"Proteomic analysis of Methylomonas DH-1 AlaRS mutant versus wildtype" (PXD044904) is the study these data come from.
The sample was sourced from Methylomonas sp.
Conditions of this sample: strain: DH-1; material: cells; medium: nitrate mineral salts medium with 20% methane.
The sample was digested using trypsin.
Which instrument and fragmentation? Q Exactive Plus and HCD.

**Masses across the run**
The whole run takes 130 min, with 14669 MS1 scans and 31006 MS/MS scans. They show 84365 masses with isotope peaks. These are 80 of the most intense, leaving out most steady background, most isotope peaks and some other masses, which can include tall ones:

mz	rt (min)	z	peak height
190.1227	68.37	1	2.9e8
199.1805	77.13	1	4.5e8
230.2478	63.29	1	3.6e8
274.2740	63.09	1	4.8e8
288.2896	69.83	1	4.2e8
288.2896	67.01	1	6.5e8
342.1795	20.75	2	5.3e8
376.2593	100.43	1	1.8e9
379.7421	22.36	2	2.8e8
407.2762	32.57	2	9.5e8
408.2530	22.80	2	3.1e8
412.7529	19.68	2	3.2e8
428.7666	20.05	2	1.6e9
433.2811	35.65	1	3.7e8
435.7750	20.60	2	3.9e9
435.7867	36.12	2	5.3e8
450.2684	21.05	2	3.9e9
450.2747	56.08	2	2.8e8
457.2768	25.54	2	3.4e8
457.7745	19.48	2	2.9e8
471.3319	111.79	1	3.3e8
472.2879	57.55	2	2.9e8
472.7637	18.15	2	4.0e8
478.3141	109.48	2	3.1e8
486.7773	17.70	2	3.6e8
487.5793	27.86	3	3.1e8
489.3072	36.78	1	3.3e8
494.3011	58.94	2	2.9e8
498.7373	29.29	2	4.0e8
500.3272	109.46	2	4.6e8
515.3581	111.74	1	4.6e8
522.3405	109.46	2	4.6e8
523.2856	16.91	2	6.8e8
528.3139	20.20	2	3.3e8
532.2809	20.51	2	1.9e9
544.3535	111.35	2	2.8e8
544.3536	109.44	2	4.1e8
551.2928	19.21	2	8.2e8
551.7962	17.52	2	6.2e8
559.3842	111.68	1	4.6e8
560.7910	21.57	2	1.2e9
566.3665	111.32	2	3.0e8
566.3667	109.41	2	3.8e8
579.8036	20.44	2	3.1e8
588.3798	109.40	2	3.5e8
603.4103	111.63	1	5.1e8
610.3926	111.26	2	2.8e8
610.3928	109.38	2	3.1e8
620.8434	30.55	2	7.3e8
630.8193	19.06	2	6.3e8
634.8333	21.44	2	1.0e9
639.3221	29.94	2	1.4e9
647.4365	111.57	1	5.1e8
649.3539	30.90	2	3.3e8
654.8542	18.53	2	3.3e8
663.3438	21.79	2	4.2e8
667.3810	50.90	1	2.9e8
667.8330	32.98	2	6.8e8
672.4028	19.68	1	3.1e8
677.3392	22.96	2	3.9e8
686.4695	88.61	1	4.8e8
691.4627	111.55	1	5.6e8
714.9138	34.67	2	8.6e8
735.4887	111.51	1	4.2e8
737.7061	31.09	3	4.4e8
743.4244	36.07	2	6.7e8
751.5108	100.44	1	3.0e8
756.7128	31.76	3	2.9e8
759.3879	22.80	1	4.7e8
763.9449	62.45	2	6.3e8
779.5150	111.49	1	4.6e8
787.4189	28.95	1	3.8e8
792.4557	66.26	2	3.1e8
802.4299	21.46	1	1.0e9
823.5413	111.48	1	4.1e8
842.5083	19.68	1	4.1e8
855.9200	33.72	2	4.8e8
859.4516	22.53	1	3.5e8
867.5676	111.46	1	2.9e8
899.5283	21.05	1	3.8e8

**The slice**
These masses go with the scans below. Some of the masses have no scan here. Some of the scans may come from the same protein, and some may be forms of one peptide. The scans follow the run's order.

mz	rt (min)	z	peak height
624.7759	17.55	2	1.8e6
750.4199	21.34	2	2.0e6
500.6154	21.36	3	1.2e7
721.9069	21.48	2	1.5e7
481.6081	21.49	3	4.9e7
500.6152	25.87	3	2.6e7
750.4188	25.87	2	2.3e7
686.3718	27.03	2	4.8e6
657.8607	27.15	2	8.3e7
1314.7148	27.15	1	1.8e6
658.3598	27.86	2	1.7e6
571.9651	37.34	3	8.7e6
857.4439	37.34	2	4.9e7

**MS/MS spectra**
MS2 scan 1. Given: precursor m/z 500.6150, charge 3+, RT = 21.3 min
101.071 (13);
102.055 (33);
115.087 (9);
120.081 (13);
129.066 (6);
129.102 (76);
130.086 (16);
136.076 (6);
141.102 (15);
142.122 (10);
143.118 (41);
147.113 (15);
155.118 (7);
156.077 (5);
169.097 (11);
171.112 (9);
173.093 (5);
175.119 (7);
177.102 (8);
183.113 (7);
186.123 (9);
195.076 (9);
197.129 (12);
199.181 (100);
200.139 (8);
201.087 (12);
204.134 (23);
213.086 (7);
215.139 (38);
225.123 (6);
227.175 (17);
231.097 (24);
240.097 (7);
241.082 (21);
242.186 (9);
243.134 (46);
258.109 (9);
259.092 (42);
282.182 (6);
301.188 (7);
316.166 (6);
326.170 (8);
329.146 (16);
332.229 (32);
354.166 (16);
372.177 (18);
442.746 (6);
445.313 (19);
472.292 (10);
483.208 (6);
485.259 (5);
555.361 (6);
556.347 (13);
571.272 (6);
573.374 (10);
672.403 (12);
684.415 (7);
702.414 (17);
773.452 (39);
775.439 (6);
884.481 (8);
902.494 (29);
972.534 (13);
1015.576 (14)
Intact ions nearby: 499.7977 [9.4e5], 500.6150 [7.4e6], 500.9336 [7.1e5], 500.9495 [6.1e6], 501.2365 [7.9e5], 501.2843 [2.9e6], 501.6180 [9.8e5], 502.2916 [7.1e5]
Interpretation: IIEELEAEQLK[Carbamidomethyl]K - likely, 75%
Source protein: Large ribosomal subunit protein bL19 (rplS, A0A177NQF7, Methylomonas koyamae), if the peptide is right
Identified fragments:
101.071 (13) (immonium Q);
102.055 (33) (immonium E);
115.087 (9) (unknown);
120.081 (13) (unknown);
129.066 (6) (unknown);
129.102 (76) (y1-H2O);
130.086 (16) (y1-NH3);
136.076 (6) (unknown);
141.102 (15) (unknown);
142.122 (10) (unknown);
143.118 (41) (unknown);
147.113 (15) (y1);
155.118 (7) (unknown);
156.077 (5) (unknown);
169.097 (11) (unknown);
171.112 (9) (unknown);
173.093 (5) (unknown);
175.119 (7) (unknown);
177.102 (8) (unknown);
183.113 (7) (unknown);
186.123 (9) (unknown);
195.076 (9) (unknown);
197.129 (12) (unknown);
199.181 (100) (a2);
200.139 (8) (unknown);
201.087 (12) (unknown);
204.134 (23) (unknown);
213.086 (7) (unknown);
215.139 (38) (unknown);
225.123 (6) (unknown);
227.175 (17) (b2);
231.097 (24) (unknown);
240.097 (7) (unknown);
241.082 (21) (unknown);
242.186 (9) (unknown);
243.134 (46) (unknown);
258.109 (9) (unknown);
259.092 (42) (unknown);
282.182 (6) (unknown);
301.188 (7) (unknown);
316.166 (6) (unknown);
326.170 (8) (unknown);
329.146 (16) (internal-AEQ);
332.229 (32) (y2);
354.166 (16) (internal-IEE-H2O);
372.177 (18) (internal-IEE);
442.746 (6) (y7-H2O(2+));
445.313 (19) (y3);
472.292 (10) (unknown);
483.208 (6) (unknown);
485.259 (5) (b4);
555.361 (6) (y4-H2O);
556.347 (13) (y4-NH3);
571.272 (6) (unknown);
573.374 (10) (y4);
672.403 (12) (unknown);
684.415 (7) (unknown);
702.414 (17) (y5);
773.452 (39) (y6);
775.439 (6) (unknown);
884.481 (8) (y7-H2O);
902.494 (29) (y7);
972.534 (13) (unknown);
1015.576 (14) (y8)

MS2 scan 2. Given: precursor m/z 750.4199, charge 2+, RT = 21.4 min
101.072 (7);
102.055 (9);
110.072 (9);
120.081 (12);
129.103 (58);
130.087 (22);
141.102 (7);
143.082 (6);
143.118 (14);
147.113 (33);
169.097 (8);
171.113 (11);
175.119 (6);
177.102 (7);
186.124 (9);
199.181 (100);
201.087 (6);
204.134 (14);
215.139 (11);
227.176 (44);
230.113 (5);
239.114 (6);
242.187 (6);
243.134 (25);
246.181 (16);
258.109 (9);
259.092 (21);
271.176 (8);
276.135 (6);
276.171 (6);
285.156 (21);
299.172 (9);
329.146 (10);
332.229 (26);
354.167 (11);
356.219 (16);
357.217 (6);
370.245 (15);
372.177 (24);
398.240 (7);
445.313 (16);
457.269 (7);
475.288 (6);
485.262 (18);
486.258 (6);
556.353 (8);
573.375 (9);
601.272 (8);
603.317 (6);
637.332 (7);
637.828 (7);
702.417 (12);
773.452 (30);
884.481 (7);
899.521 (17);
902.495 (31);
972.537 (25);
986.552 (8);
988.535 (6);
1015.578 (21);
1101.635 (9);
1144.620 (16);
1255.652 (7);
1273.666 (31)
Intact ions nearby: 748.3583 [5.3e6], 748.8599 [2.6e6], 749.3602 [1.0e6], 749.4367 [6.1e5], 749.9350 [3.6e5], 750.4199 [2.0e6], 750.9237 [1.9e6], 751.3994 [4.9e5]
Interpretation: IIEELEAEQLK[Carbamidomethyl]K - likely, 75%
Source protein: Large ribosomal subunit protein bL19 (rplS, A0A177NQF7, Methylomonas koyamae), if the peptide is right
Identified fragments:
101.072 (7) (immonium Q);
102.055 (9) (immonium E);
110.072 (9) (unknown);
120.081 (12) (unknown);
129.103 (58) (y1-H2O);
130.087 (22) (y1-NH3);
141.102 (7) (unknown);
143.082 (6) (unknown);
143.118 (14) (unknown);
147.113 (33) (y1);
169.097 (8) (unknown);
171.113 (11) (unknown);
175.119 (6) (unknown);
177.102 (7) (unknown);
186.124 (9) (unknown);
199.181 (100) (a2);
201.087 (6) (internal-EA);
204.134 (14) (unknown);
215.139 (11) (internal-IE-CO);
227.176 (44) (b2);
230.113 (5) (internal-EQ-CO);
239.114 (6) (unknown);
242.187 (6) (unknown);
243.134 (25) (internal-IE);
246.181 (16) (unknown);
258.109 (9) (internal-EQ);
259.092 (21) (internal-EE);
271.176 (8) (unknown);
276.135 (6) (unknown);
276.171 (6) (unknown);
285.156 (21) (unknown);
299.172 (9) (unknown);
329.146 (10) (internal-AEQ);
332.229 (26) (y2);
354.167 (11) (internal-IEE-H2O);
356.219 (16) (b3);
357.217 (6) (unknown);
370.245 (15) (unknown);
372.177 (24) (internal-IEE);
398.240 (7) (unknown);
445.313 (16) (y3);
457.269 (7) (a4);
475.288 (6) (unknown);
485.262 (18) (b4);
486.258 (6) (unknown);
556.353 (8) (unknown);
573.375 (9) (y4);
601.272 (8) (unknown);
603.317 (6) (unknown);
637.332 (7) (y10(2+));
637.828 (7) (y10(2+) isotope);
702.417 (12) (y5);
773.452 (30) (y6);
884.481 (7) (y7-H2O);
899.521 (17) (unknown);
902.495 (31) (y7);
972.537 (25) (unknown);
986.552 (8) (unknown);
988.535 (6) (unknown);
1015.578 (21) (y8);
1101.635 (9) (unknown);
1144.620 (16) (y9);
1255.652 (7) (y10-H2O);
1273.666 (31) (y10)

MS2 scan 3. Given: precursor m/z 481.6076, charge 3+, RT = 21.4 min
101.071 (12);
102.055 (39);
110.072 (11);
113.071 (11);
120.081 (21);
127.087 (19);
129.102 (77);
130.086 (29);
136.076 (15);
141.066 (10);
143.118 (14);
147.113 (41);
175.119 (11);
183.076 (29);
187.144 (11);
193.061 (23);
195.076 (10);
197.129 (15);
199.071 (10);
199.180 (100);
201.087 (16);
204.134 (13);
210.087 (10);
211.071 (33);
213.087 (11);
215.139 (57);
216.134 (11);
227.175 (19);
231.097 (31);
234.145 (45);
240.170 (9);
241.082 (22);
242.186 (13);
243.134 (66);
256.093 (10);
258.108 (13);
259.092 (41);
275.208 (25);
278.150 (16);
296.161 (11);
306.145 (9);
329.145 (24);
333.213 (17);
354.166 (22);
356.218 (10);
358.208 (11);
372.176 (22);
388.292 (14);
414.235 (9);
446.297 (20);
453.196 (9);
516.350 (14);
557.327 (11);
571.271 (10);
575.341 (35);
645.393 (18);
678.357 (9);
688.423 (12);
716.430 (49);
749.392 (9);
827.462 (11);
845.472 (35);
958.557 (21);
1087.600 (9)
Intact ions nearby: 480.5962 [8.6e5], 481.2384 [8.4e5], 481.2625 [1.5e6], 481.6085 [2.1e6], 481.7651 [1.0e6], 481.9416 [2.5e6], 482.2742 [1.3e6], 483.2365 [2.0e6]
Interpretation: IIEELEAEQLKK - near certain, 99%
Source protein: Large ribosomal subunit protein bL19 (rplS, A0A177NQF7, Methylomonas koyamae)
Identified fragments:
101.071 (12) (immonium Q);
102.055 (39) (immonium E);
110.072 (11) (unknown);
113.071 (11) (unknown);
120.081 (21) (unknown);
127.087 (19) (unknown);
129.102 (77) (y1-H2O);
130.086 (29) (y1-NH3);
136.076 (15) (unknown);
141.066 (10) (unknown);
143.118 (14) (unknown);
147.113 (41) (y1);
175.119 (11) (unknown);
183.076 (29) (unknown);
187.144 (11) (unknown);
193.061 (23) (unknown);
195.076 (10) (unknown);
197.129 (15) (unknown);
199.071 (10) (unknown);
199.180 (100) (a2);
201.087 (16) (unknown);
204.134 (13) (unknown);
210.087 (10) (unknown);
211.071 (33) (unknown);
213.087 (11) (unknown);
215.139 (57) (unknown);
216.134 (11) (unknown);
227.175 (19) (b2);
231.097 (31) (unknown);
234.145 (45) (unknown);
240.170 (9) (unknown);
241.082 (22) (unknown);
242.186 (13) (unknown);
243.134 (66) (unknown);
256.093 (10) (unknown);
258.108 (13) (unknown);
259.092 (41) (unknown);
275.208 (25) (y2);
278.150 (16) (unknown);
296.161 (11) (unknown);
306.145 (9) (unknown);
329.145 (24) (internal-AEQ);
333.213 (17) (unknown);
354.166 (22) (internal-IEE-H2O);
356.218 (10) (b3);
358.208 (11) (unknown);
372.176 (22) (internal-IEE);
388.292 (14) (y3);
414.235 (9) (y7-H2O(2+));
446.297 (20) (unknown);
453.196 (9) (unknown);
516.350 (14) (y4);
557.327 (11) (unknown);
571.271 (10) (unknown);
575.341 (35) (unknown);
645.393 (18) (y5);
678.357 (9) (unknown);
688.423 (12) (unknown);
716.430 (49) (y6);
749.392 (9) (unknown);
827.462 (11) (y7-H2O);
845.472 (35) (y7);
958.557 (21) (y8);
1087.600 (9) (y9)

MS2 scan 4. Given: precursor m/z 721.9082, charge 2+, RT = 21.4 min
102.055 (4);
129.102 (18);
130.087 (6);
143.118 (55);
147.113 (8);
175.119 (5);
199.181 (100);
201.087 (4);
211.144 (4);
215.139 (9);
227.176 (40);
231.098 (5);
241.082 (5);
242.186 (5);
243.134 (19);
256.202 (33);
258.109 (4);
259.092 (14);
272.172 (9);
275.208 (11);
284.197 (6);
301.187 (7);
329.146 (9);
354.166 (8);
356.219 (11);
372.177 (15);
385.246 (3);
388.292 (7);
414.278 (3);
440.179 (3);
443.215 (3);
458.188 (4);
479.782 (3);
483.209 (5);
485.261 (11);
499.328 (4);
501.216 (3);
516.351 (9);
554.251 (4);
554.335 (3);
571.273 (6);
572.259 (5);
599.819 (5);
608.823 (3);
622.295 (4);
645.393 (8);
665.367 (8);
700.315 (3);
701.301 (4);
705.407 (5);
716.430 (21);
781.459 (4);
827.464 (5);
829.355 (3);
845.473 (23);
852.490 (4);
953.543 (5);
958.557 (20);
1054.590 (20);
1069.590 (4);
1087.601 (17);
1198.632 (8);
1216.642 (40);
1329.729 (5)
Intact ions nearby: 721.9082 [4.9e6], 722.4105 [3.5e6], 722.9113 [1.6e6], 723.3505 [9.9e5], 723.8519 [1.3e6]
Same neutral mass as scan 3, at another charge and at about the same time. Recurring here: that scan's y2, y3, y4, y5, y6, y7, y8 and y9.
Interpretation: IIEELEAEQLKK - near certain, 99%
Source protein: Large ribosomal subunit protein bL19 (rplS, A0A177NQF7, Methylomonas koyamae)
Identified fragments:
102.055 (4) (immonium E);
129.102 (18) (y1-H2O);
130.087 (6) (y1-NH3);
143.118 (55) (unknown);
147.113 (8) (y1);
175.119 (5) (unknown);
199.181 (100) (a2);
201.087 (4) (internal-EA);
211.144 (4) (unknown);
215.139 (9) (internal-IE-CO);
227.176 (40) (b2);
231.098 (5) (internal-EE-CO);
241.082 (5) (internal-EE-H2O);
242.186 (5) (internal-LK);
243.134 (19) (internal-IE);
256.202 (33) (unknown);
258.109 (4) (internal-EQ);
259.092 (14) (internal-EE);
272.172 (9) (unknown);
275.208 (11) (y2);
284.197 (6) (unknown);
301.187 (7) (unknown);
329.146 (9) (internal-AEQ);
354.166 (8) (internal-IEE-H2O);
356.219 (11) (b3);
372.177 (15) (internal-IEE);
385.246 (3) (unknown);
388.292 (7) (y3);
414.278 (3) (unknown);
440.179 (3) (unknown);
443.215 (3) (internal-ELEA);
458.188 (4) (internal-EAEQ);
479.782 (3) (y8(2+));
483.209 (5) (unknown);
485.261 (11) (b4);
499.328 (4) (y4-NH3);
501.216 (3) (internal-EELE);
516.351 (9) (y4);
554.251 (4) (unknown);
554.335 (3) (unknown);
571.273 (6) (unknown);
572.259 (5) (unknown);
599.819 (5) (y10-H2O(2+));
608.823 (3) (y10(2+));
622.295 (4) (unknown);
645.393 (8) (y5);
665.367 (8) (y11(2+));
700.315 (3) (unknown);
701.301 (4) (unknown);
705.407 (5) (unknown);
716.430 (21) (y6);
781.459 (4) (unknown);
827.464 (5) (y7-H2O);
829.355 (3) (unknown);
845.473 (23) (y7);
852.490 (4) (unknown);
953.543 (5) (unknown);
958.557 (20) (y8);
1054.590 (20) (unknown);
1069.590 (4) (y9-H2O);
1087.601 (17) (y9);
1198.632 (8) (y10-H2O);
1216.642 (40) (y10);
1329.729 (5) (y11)

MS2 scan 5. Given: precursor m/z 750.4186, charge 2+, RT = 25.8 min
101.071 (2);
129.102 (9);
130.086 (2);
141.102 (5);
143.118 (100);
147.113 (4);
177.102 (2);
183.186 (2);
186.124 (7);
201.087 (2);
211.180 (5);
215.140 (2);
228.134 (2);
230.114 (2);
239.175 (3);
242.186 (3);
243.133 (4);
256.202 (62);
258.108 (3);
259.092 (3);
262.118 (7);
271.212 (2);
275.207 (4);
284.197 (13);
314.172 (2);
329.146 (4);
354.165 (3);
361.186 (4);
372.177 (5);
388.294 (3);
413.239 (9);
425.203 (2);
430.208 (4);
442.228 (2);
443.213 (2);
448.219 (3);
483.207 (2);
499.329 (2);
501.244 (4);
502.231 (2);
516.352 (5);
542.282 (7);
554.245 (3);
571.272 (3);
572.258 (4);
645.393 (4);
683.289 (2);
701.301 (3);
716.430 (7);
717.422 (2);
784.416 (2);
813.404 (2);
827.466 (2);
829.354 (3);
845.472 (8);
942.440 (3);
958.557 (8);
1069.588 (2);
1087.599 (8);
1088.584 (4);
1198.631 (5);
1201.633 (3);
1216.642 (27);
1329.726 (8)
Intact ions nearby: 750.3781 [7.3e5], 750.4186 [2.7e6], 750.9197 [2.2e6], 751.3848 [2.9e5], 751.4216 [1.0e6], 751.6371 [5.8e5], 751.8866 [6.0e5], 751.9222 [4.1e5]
Relative to scan 4, the neutral mass is about 57.02 Da heavier. The peaks in common include scan 4's y4, y5, y6, y7, y8, y9, y10 and y11. Moved by the same mass: that scan's b2 to 284.197, b3 to 413.239, b4 to 542.282.
Interpretation: [Carbamidomethyl]-IIEELEAEQLKK - very likely, 85%
Source protein: Large ribosomal subunit protein bL19 (rplS, A0A177NQF7, Methylomonas koyamae)
Identified fragments:
101.071 (2) (immonium Q);
129.102 (9) (y1-H2O);
130.086 (2) (y1-NH3);
141.102 (5) (unknown);
143.118 (100) (a1);
147.113 (4) (y1);
177.102 (2) (unknown);
183.186 (2) (unknown);
186.124 (7) (unknown);
201.087 (2) (internal-EA);
211.180 (5) (unknown);
215.140 (2) (internal-IE-CO);
228.134 (2) (unknown);
230.114 (2) (internal-EQ-CO);
239.175 (3) (unknown);
242.186 (3) (internal-LK);
243.133 (4) (internal-IE);
256.202 (62) (a2);
258.108 (3) (internal-EQ);
259.092 (3) (internal-EE);
262.118 (7) (unknown);
271.212 (2) (unknown);
275.207 (4) (y2);
284.197 (13) (b2);
314.172 (2) (internal-LEA);
329.146 (4) (internal-AEQ);
354.165 (3) (internal-IEE-H2O);
361.186 (4) (unknown);
372.177 (5) (internal-IEE);
388.294 (3) (y3);
413.239 (9) (b3);
425.203 (2) (unknown);
430.208 (4) (unknown);
442.228 (2) (internal-AEQL);
443.213 (2) (internal-ELEA);
448.219 (3) (unknown);
483.207 (2) (unknown);
499.329 (2) (unknown);
501.244 (4) (unknown);
502.231 (2) (unknown);
516.352 (5) (y4);
542.282 (7) (b4);
554.245 (3) (unknown);
571.272 (3) (unknown);
572.258 (4) (unknown);
645.393 (4) (y5);
683.289 (2) (unknown);
701.301 (3) (unknown);
716.430 (7) (y6);
717.422 (2) (unknown);
784.416 (2) (b6);
813.404 (2) (unknown);
827.466 (2) (y7-H2O);
829.354 (3) (unknown);
845.472 (8) (y7);
942.440 (3) (unknown);
958.557 (8) (y8);
1069.588 (2) (y9-H2O);
1087.599 (8) (y9);
1088.584 (4) (unknown);
1198.631 (5) (y10-H2O);
1201.633 (3) (unknown);
1216.642 (27) (y10);
1329.726 (8) (y11)

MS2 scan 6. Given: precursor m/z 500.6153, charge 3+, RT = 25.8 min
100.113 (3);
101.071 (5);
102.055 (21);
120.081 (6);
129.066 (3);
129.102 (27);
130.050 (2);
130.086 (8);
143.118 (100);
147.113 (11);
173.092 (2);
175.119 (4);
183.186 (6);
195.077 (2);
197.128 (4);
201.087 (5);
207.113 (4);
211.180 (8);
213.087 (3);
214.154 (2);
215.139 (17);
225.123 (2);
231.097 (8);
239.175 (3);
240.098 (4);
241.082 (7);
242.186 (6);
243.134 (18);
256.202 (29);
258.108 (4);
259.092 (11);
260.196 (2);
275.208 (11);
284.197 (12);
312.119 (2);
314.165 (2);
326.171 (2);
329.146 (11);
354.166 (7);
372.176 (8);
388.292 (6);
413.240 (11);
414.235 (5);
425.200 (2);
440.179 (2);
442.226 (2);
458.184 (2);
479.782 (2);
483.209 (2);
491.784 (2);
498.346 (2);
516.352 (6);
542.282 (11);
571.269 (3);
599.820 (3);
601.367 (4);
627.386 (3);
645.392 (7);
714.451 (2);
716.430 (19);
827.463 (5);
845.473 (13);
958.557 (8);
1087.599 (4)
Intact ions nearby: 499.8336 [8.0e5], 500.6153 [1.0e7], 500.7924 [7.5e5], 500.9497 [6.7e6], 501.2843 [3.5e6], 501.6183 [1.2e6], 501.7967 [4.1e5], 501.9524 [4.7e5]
The same neutral mass as scan 5, at another charge and at about the same time. Recurring here: scan 5's y2, y3, y4, y5, y6, y7, y8 and y9.
Interpretation: [Carbamidomethyl]-IIEELEAEQLKK - likely, 75%
Source protein: Large ribosomal subunit protein bL19 (rplS, A0A177NQF7, Methylomonas koyamae), if the peptide is right
Identified fragments:
100.113 (3) (unknown);
101.071 (5) (immonium Q);
102.055 (21) (immonium E);
120.081 (6) (unknown);
129.066 (3) (unknown);
129.102 (27) (y1-H2O);
130.050 (2) (unknown);
130.086 (8) (y1-NH3);
143.118 (100) (a1);
147.113 (11) (y1);
173.092 (2) (internal-EA-CO);
175.119 (4) (unknown);
183.186 (6) (unknown);
195.077 (2) (unknown);
197.128 (4) (unknown);
201.087 (5) (internal-EA);
207.113 (4) (unknown);
211.180 (8) (unknown);
213.087 (3) (unknown);
214.154 (2) (unknown);
215.139 (17) (internal-IE-CO);
225.123 (2) (internal-IE-H2O);
231.097 (8) (internal-EE-CO);
239.175 (3) (unknown);
240.098 (4) (internal-EQ-H2O);
241.082 (7) (internal-EE-H2O);
242.186 (6) (internal-LK);
243.134 (18) (internal-IE);
256.202 (29) (a2);
258.108 (4) (internal-EQ);
259.092 (11) (internal-EE);
260.196 (2) (unknown);
275.208 (11) (y2);
284.197 (12) (b2);
312.119 (2) (unknown);
314.165 (2) (unknown);
326.171 (2) (unknown);
329.146 (11) (internal-AEQ);
354.166 (7) (internal-IEE-H2O);
372.176 (8) (internal-IEE);
388.292 (6) (y3);
413.240 (11) (b3);
414.235 (5) (y7-H2O(2+));
425.200 (2) (unknown);
440.179 (2) (unknown);
442.226 (2) (internal-AEQL);
458.184 (2) (unknown);
479.782 (2) (y8(2+));
483.209 (2) (unknown);
491.784 (2) (unknown);
498.346 (2) (unknown);
516.352 (6) (y4);
542.282 (11) (b4);
571.269 (3) (unknown);
599.820 (3) (y10-H2O(2+));
601.367 (4) (unknown);
627.386 (3) (y5-H2O);
645.392 (7) (y5);
714.451 (2) (unknown);
716.430 (19) (y6);
827.463 (5) (y7-H2O);
845.473 (13) (y7);
958.557 (8) (y8);
1087.599 (4) (y9)

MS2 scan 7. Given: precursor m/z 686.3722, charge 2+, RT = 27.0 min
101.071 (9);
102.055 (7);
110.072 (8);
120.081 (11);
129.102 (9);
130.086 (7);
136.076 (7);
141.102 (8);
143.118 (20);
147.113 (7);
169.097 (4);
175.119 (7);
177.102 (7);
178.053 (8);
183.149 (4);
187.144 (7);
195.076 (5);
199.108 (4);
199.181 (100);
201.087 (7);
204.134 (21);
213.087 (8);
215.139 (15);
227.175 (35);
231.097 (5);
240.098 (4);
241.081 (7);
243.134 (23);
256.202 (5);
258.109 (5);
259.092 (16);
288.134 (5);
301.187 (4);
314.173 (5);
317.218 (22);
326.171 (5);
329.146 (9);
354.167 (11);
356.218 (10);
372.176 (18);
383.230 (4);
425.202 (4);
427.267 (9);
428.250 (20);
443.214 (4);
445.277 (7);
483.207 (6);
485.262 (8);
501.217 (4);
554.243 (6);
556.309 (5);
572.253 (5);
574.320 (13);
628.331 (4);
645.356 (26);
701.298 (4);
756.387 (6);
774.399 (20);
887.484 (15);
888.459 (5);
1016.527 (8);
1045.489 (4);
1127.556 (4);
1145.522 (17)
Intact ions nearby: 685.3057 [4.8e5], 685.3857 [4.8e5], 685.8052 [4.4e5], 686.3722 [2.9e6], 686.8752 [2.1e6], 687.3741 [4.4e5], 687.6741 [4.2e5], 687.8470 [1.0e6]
Interpretation: no confident match

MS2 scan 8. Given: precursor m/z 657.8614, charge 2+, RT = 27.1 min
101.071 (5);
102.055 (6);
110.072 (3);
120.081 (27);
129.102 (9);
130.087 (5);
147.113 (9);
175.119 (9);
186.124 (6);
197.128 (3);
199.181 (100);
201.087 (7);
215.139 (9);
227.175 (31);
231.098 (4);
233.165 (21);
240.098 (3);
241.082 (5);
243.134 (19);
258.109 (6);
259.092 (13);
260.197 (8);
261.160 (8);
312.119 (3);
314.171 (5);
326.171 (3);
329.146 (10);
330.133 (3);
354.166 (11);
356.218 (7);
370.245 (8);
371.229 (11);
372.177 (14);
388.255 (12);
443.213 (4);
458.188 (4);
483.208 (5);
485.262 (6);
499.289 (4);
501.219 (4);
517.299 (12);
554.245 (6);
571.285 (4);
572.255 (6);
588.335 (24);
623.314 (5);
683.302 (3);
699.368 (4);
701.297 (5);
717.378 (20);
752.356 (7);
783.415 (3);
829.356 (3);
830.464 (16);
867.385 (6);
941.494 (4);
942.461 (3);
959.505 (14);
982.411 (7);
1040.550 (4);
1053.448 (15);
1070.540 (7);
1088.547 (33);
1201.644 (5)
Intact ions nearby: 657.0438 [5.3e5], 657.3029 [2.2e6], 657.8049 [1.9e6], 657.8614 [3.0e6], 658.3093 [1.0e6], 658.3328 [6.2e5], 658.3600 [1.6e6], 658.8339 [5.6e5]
Compared with scan 3, the neutral mass is about 128.09 Da lighter. Recurring here: scan 3's b2, b3 and y1. Moved by the same mass: scan 3's y3 to 260.197 (y2 here), y4 to 388.255 (y3 here), y5 to 517.299 (y4 here), y6 to 588.335 (y5 here), y7 to 717.378 (y6 here).
Interpretation: IIEELEAEQLK - near certain, 99%
Source protein: Large ribosomal subunit protein bL19 (rplS, A0A177NQF7, Methylomonas koyamae)
Identified fragments:
101.071 (5) (immonium Q);
102.055 (6) (immonium E);
110.072 (3) (unknown);
120.081 (27) (unknown);
129.102 (9) (y1-H2O);
130.087 (5) (y1-NH3);
147.113 (9) (y1);
175.119 (9) (unknown);
186.124 (6) (unknown);
197.128 (3) (unknown);
199.181 (100) (a2);
201.087 (7) (internal-EA);
215.139 (9) (internal-IE-CO);
227.175 (31) (b2);
231.098 (4) (internal-EE-CO);
233.165 (21) (unknown);
240.098 (3) (internal-EQ-H2O);
241.082 (5) (internal-EE-H2O);
243.134 (19) (internal-IE);
258.109 (6) (internal-EQ);
259.092 (13) (internal-EE);
260.197 (8) (y2);
261.160 (8) (unknown);
312.119 (3) (unknown);
314.171 (5) (internal-LEA);
326.171 (3) (unknown);
329.146 (10) (internal-AEQ);
330.133 (3) (unknown);
354.166 (11) (internal-IEE-H2O);
356.218 (7) (b3);
370.245 (8) (y3-H2O);
371.229 (11) (y3-NH3);
372.177 (14) (internal-IEE);
388.255 (12) (y3);
443.213 (4) (internal-ELEA);
458.188 (4) (internal-EAEQ);
483.208 (5) (unknown);
485.262 (6) (b4);
499.289 (4) (y4-H2O);
501.219 (4) (internal-EELE);
517.299 (12) (y4);
554.245 (6) (unknown);
571.285 (4) (unknown);
572.255 (6) (unknown);
588.335 (24) (y5);
623.314 (5) (unknown);
683.302 (3) (unknown);
699.368 (4) (y6-H2O);
701.297 (5) (unknown);
717.378 (20) (y6);
752.356 (7) (unknown);
783.415 (3) (unknown);
829.356 (3) (unknown);
830.464 (16) (y7);
867.385 (6) (unknown);
941.494 (4) (y8-H2O);
942.461 (3) (unknown);
959.505 (14) (y8);
982.411 (7) (unknown);
1040.550 (4) (unknown);
1053.448 (15) (unknown);
1070.540 (7) (y9-H2O);
1088.547 (33) (y9);
1201.644 (5) (unknown)

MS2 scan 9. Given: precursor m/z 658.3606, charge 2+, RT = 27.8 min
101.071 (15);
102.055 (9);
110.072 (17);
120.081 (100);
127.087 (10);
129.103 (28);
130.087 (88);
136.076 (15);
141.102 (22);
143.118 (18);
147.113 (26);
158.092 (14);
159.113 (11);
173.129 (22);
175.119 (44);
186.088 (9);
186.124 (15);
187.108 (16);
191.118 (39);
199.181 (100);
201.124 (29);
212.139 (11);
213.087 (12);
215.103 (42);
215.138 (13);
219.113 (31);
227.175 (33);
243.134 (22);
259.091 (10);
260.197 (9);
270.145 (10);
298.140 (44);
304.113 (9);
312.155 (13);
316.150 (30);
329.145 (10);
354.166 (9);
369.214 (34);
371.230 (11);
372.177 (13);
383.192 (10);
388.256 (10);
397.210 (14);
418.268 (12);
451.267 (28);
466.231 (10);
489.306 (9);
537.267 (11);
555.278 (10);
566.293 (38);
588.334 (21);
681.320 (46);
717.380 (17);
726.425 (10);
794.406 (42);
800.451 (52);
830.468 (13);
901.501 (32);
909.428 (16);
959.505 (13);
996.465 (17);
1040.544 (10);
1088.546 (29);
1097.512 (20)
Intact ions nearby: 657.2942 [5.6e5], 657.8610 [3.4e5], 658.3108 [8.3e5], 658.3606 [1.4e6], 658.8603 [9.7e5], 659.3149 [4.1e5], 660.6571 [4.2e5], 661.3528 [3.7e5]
Interpretation: IIEELEAEQLK selected as M+1 - near certain, 99%
Source protein: Large ribosomal subunit protein bL19 (rplS, A0A177NQF7, Methylomonas koyamae)
Identified fragments:
101.071 (15) (immonium Q);
102.055 (9) (immonium E);
110.072 (17) (unknown);
120.081 (100) (unknown);
127.087 (10) (unknown);
129.103 (28) (y1-H2O);
130.087 (88) (y1-NH3);
136.076 (15) (unknown);
141.102 (22) (unknown);
143.118 (18) (unknown);
147.113 (26) (y1);
158.092 (14) (unknown);
159.113 (11) (unknown);
173.129 (22) (unknown);
175.119 (44) (unknown);
186.088 (9) (unknown);
186.124 (15) (unknown);
187.108 (16) (unknown);
191.118 (39) (unknown);
199.181 (100) (a2);
201.124 (29) (unknown);
212.139 (11) (unknown);
213.087 (12) (unknown);
215.103 (42) (unknown);
215.138 (13) (unknown);
219.113 (31) (unknown);
227.175 (33) (b2);
243.134 (22) (unknown);
259.091 (10) (unknown);
260.197 (9) (y2);
270.145 (10) (unknown);
298.140 (44) (unknown);
304.113 (9) (unknown);
312.155 (13) (unknown);
316.150 (30) (unknown);
329.145 (10) (internal-AEQ);
354.166 (9) (internal-IEE-H2O);
369.214 (34) (unknown);
371.230 (11) (y3-NH3);
372.177 (13) (internal-IEE);
383.192 (10) (unknown);
388.256 (10) (y3);
397.210 (14) (unknown);
418.268 (12) (unknown);
451.267 (28) (unknown);
466.231 (10) (unknown);
489.306 (9) (unknown);
537.267 (11) (unknown);
555.278 (10) (unknown);
566.293 (38) (unknown);
588.334 (21) (y5);
681.320 (46) (unknown);
717.380 (17) (y6);
726.425 (10) (unknown);
794.406 (42) (unknown);
800.451 (52) (unknown);
830.468 (13) (y7);
901.501 (32) (unknown);
909.428 (16) (unknown);
959.505 (13) (y8);
996.465 (17) (unknown);
1040.544 (10) (unknown);
1088.546 (29) (y9);
1097.512 (20) (unknown)

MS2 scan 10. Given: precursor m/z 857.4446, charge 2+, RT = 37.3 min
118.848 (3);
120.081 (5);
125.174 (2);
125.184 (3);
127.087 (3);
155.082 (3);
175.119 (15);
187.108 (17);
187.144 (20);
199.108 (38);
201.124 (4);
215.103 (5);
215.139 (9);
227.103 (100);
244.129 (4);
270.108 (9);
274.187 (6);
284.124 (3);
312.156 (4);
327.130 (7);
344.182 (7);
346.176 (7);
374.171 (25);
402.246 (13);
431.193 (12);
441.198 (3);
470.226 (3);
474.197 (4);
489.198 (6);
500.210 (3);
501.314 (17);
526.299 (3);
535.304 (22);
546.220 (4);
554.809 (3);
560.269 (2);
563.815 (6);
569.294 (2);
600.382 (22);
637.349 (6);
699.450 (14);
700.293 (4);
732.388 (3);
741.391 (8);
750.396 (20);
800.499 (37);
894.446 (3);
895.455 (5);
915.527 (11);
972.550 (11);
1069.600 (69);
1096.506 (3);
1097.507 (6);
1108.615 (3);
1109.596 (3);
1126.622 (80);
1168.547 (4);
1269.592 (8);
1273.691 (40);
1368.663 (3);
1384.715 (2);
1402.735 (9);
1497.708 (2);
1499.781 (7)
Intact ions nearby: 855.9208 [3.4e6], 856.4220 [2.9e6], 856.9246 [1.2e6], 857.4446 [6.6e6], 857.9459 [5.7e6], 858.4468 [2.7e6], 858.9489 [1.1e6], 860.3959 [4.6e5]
Interpretation: DVPEFGPGDTVVVQVR - near certain, 99%
Source protein: Large ribosomal subunit protein bL19 (rplS, A0A177NQF7, Methylomonas koyamae)
Identified fragments:
118.848 (3) (unknown);
120.081 (5) (immonium F);
125.174 (2) (unknown);
125.184 (3) (unknown);
127.087 (3) (internal-GP-CO);
155.082 (3) (internal-GP);
175.119 (15) (y1);
187.108 (17) (a2);
187.144 (20) (unknown);
199.108 (38) (internal-PE-CO);
201.124 (4) (internal-TV);
215.103 (5) (b2);
215.139 (9) (unknown);
227.103 (100) (internal-PE);
244.129 (4) (unknown);
270.108 (9) (internal-PGD);
274.187 (6) (y2);
284.124 (3) (unknown);
312.156 (4) (b3);
327.130 (7) (internal-GPGD);
344.182 (7) (unknown);
346.176 (7) (unknown);
374.171 (25) (internal-PEF);
402.246 (13) (y3);
431.193 (12) (internal-PEFG);
441.198 (3) (b4);
470.226 (3) (internal-PGDTV);
474.197 (4) (unknown);
489.198 (6) (unknown);
500.210 (3) (unknown);
501.314 (17) (y4);
526.299 (3) (y10-H2O(2+));
535.304 (22) (y10(2+));
546.220 (4) (unknown);
554.809 (3) (y11-H2O(2+));
560.269 (2) (unknown);
563.815 (6) (y11(2+));
569.294 (2) (internal-PGDTVV);
600.382 (22) (y5);
637.349 (6) (y12(2+));
699.450 (14) (y6);
700.293 (4) (unknown);
732.388 (3) (unknown);
741.391 (8) (y14-H2O(2+));
750.396 (20) (y14(2+));
800.499 (37) (y7);
894.446 (3) (unknown);
895.455 (5) (unknown);
915.527 (11) (y8);
972.550 (11) (y9);
1069.600 (69) (y10);
1096.506 (3) (unknown);
1097.507 (6) (unknown);
1108.615 (3) (y11-H2O);
1109.596 (3) (y11-NH3);
1126.622 (80) (y11);
1168.547 (4) (unknown);
1269.592 (8) (unknown);
1273.691 (40) (y12);
1368.663 (3) (unknown);
1384.715 (2) (y13-H2O);
1402.735 (9) (y13);
1497.708 (2) (unknown);
1499.781 (7) (y14)

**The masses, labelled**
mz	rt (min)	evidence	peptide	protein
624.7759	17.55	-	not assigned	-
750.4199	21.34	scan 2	IIEELEAEQLK[Carbamidomethyl]K (uncertain)	rplS, if the peptide is right
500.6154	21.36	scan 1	IIEELEAEQLK[Carbamidomethyl]K (uncertain)	rplS, if the peptide is right
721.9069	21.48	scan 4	IIEELEAEQLKK	rplS
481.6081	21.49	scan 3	IIEELEAEQLKK	rplS
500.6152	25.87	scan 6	[Carbamidomethyl]-IIEELEAEQLKK (uncertain)	rplS, if the peptide is right
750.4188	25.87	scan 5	[Carbamidomethyl]-IIEELEAEQLKK	rplS
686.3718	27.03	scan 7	not assigned	-
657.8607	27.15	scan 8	IIEELEAEQLK	rplS
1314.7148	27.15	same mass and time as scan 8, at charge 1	IIEELEAEQLK	rplS
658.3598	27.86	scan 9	IIEELEAEQLK selected as M+1	rplS
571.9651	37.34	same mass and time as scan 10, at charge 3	DVPEFGPGDTVVVQVR	rplS
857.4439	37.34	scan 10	DVPEFGPGDTVVVQVR	rplS

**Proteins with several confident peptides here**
- Scans 3, 4, 5, 8, 9 and 10: 3 peptides of Large ribosomal subunit protein bL19 (rplS, A0A177NQF7, Methylomonas koyamae). These scans cover residues 4-31 of its 115 residues. Scans 1, 2 and 6 may belong here too.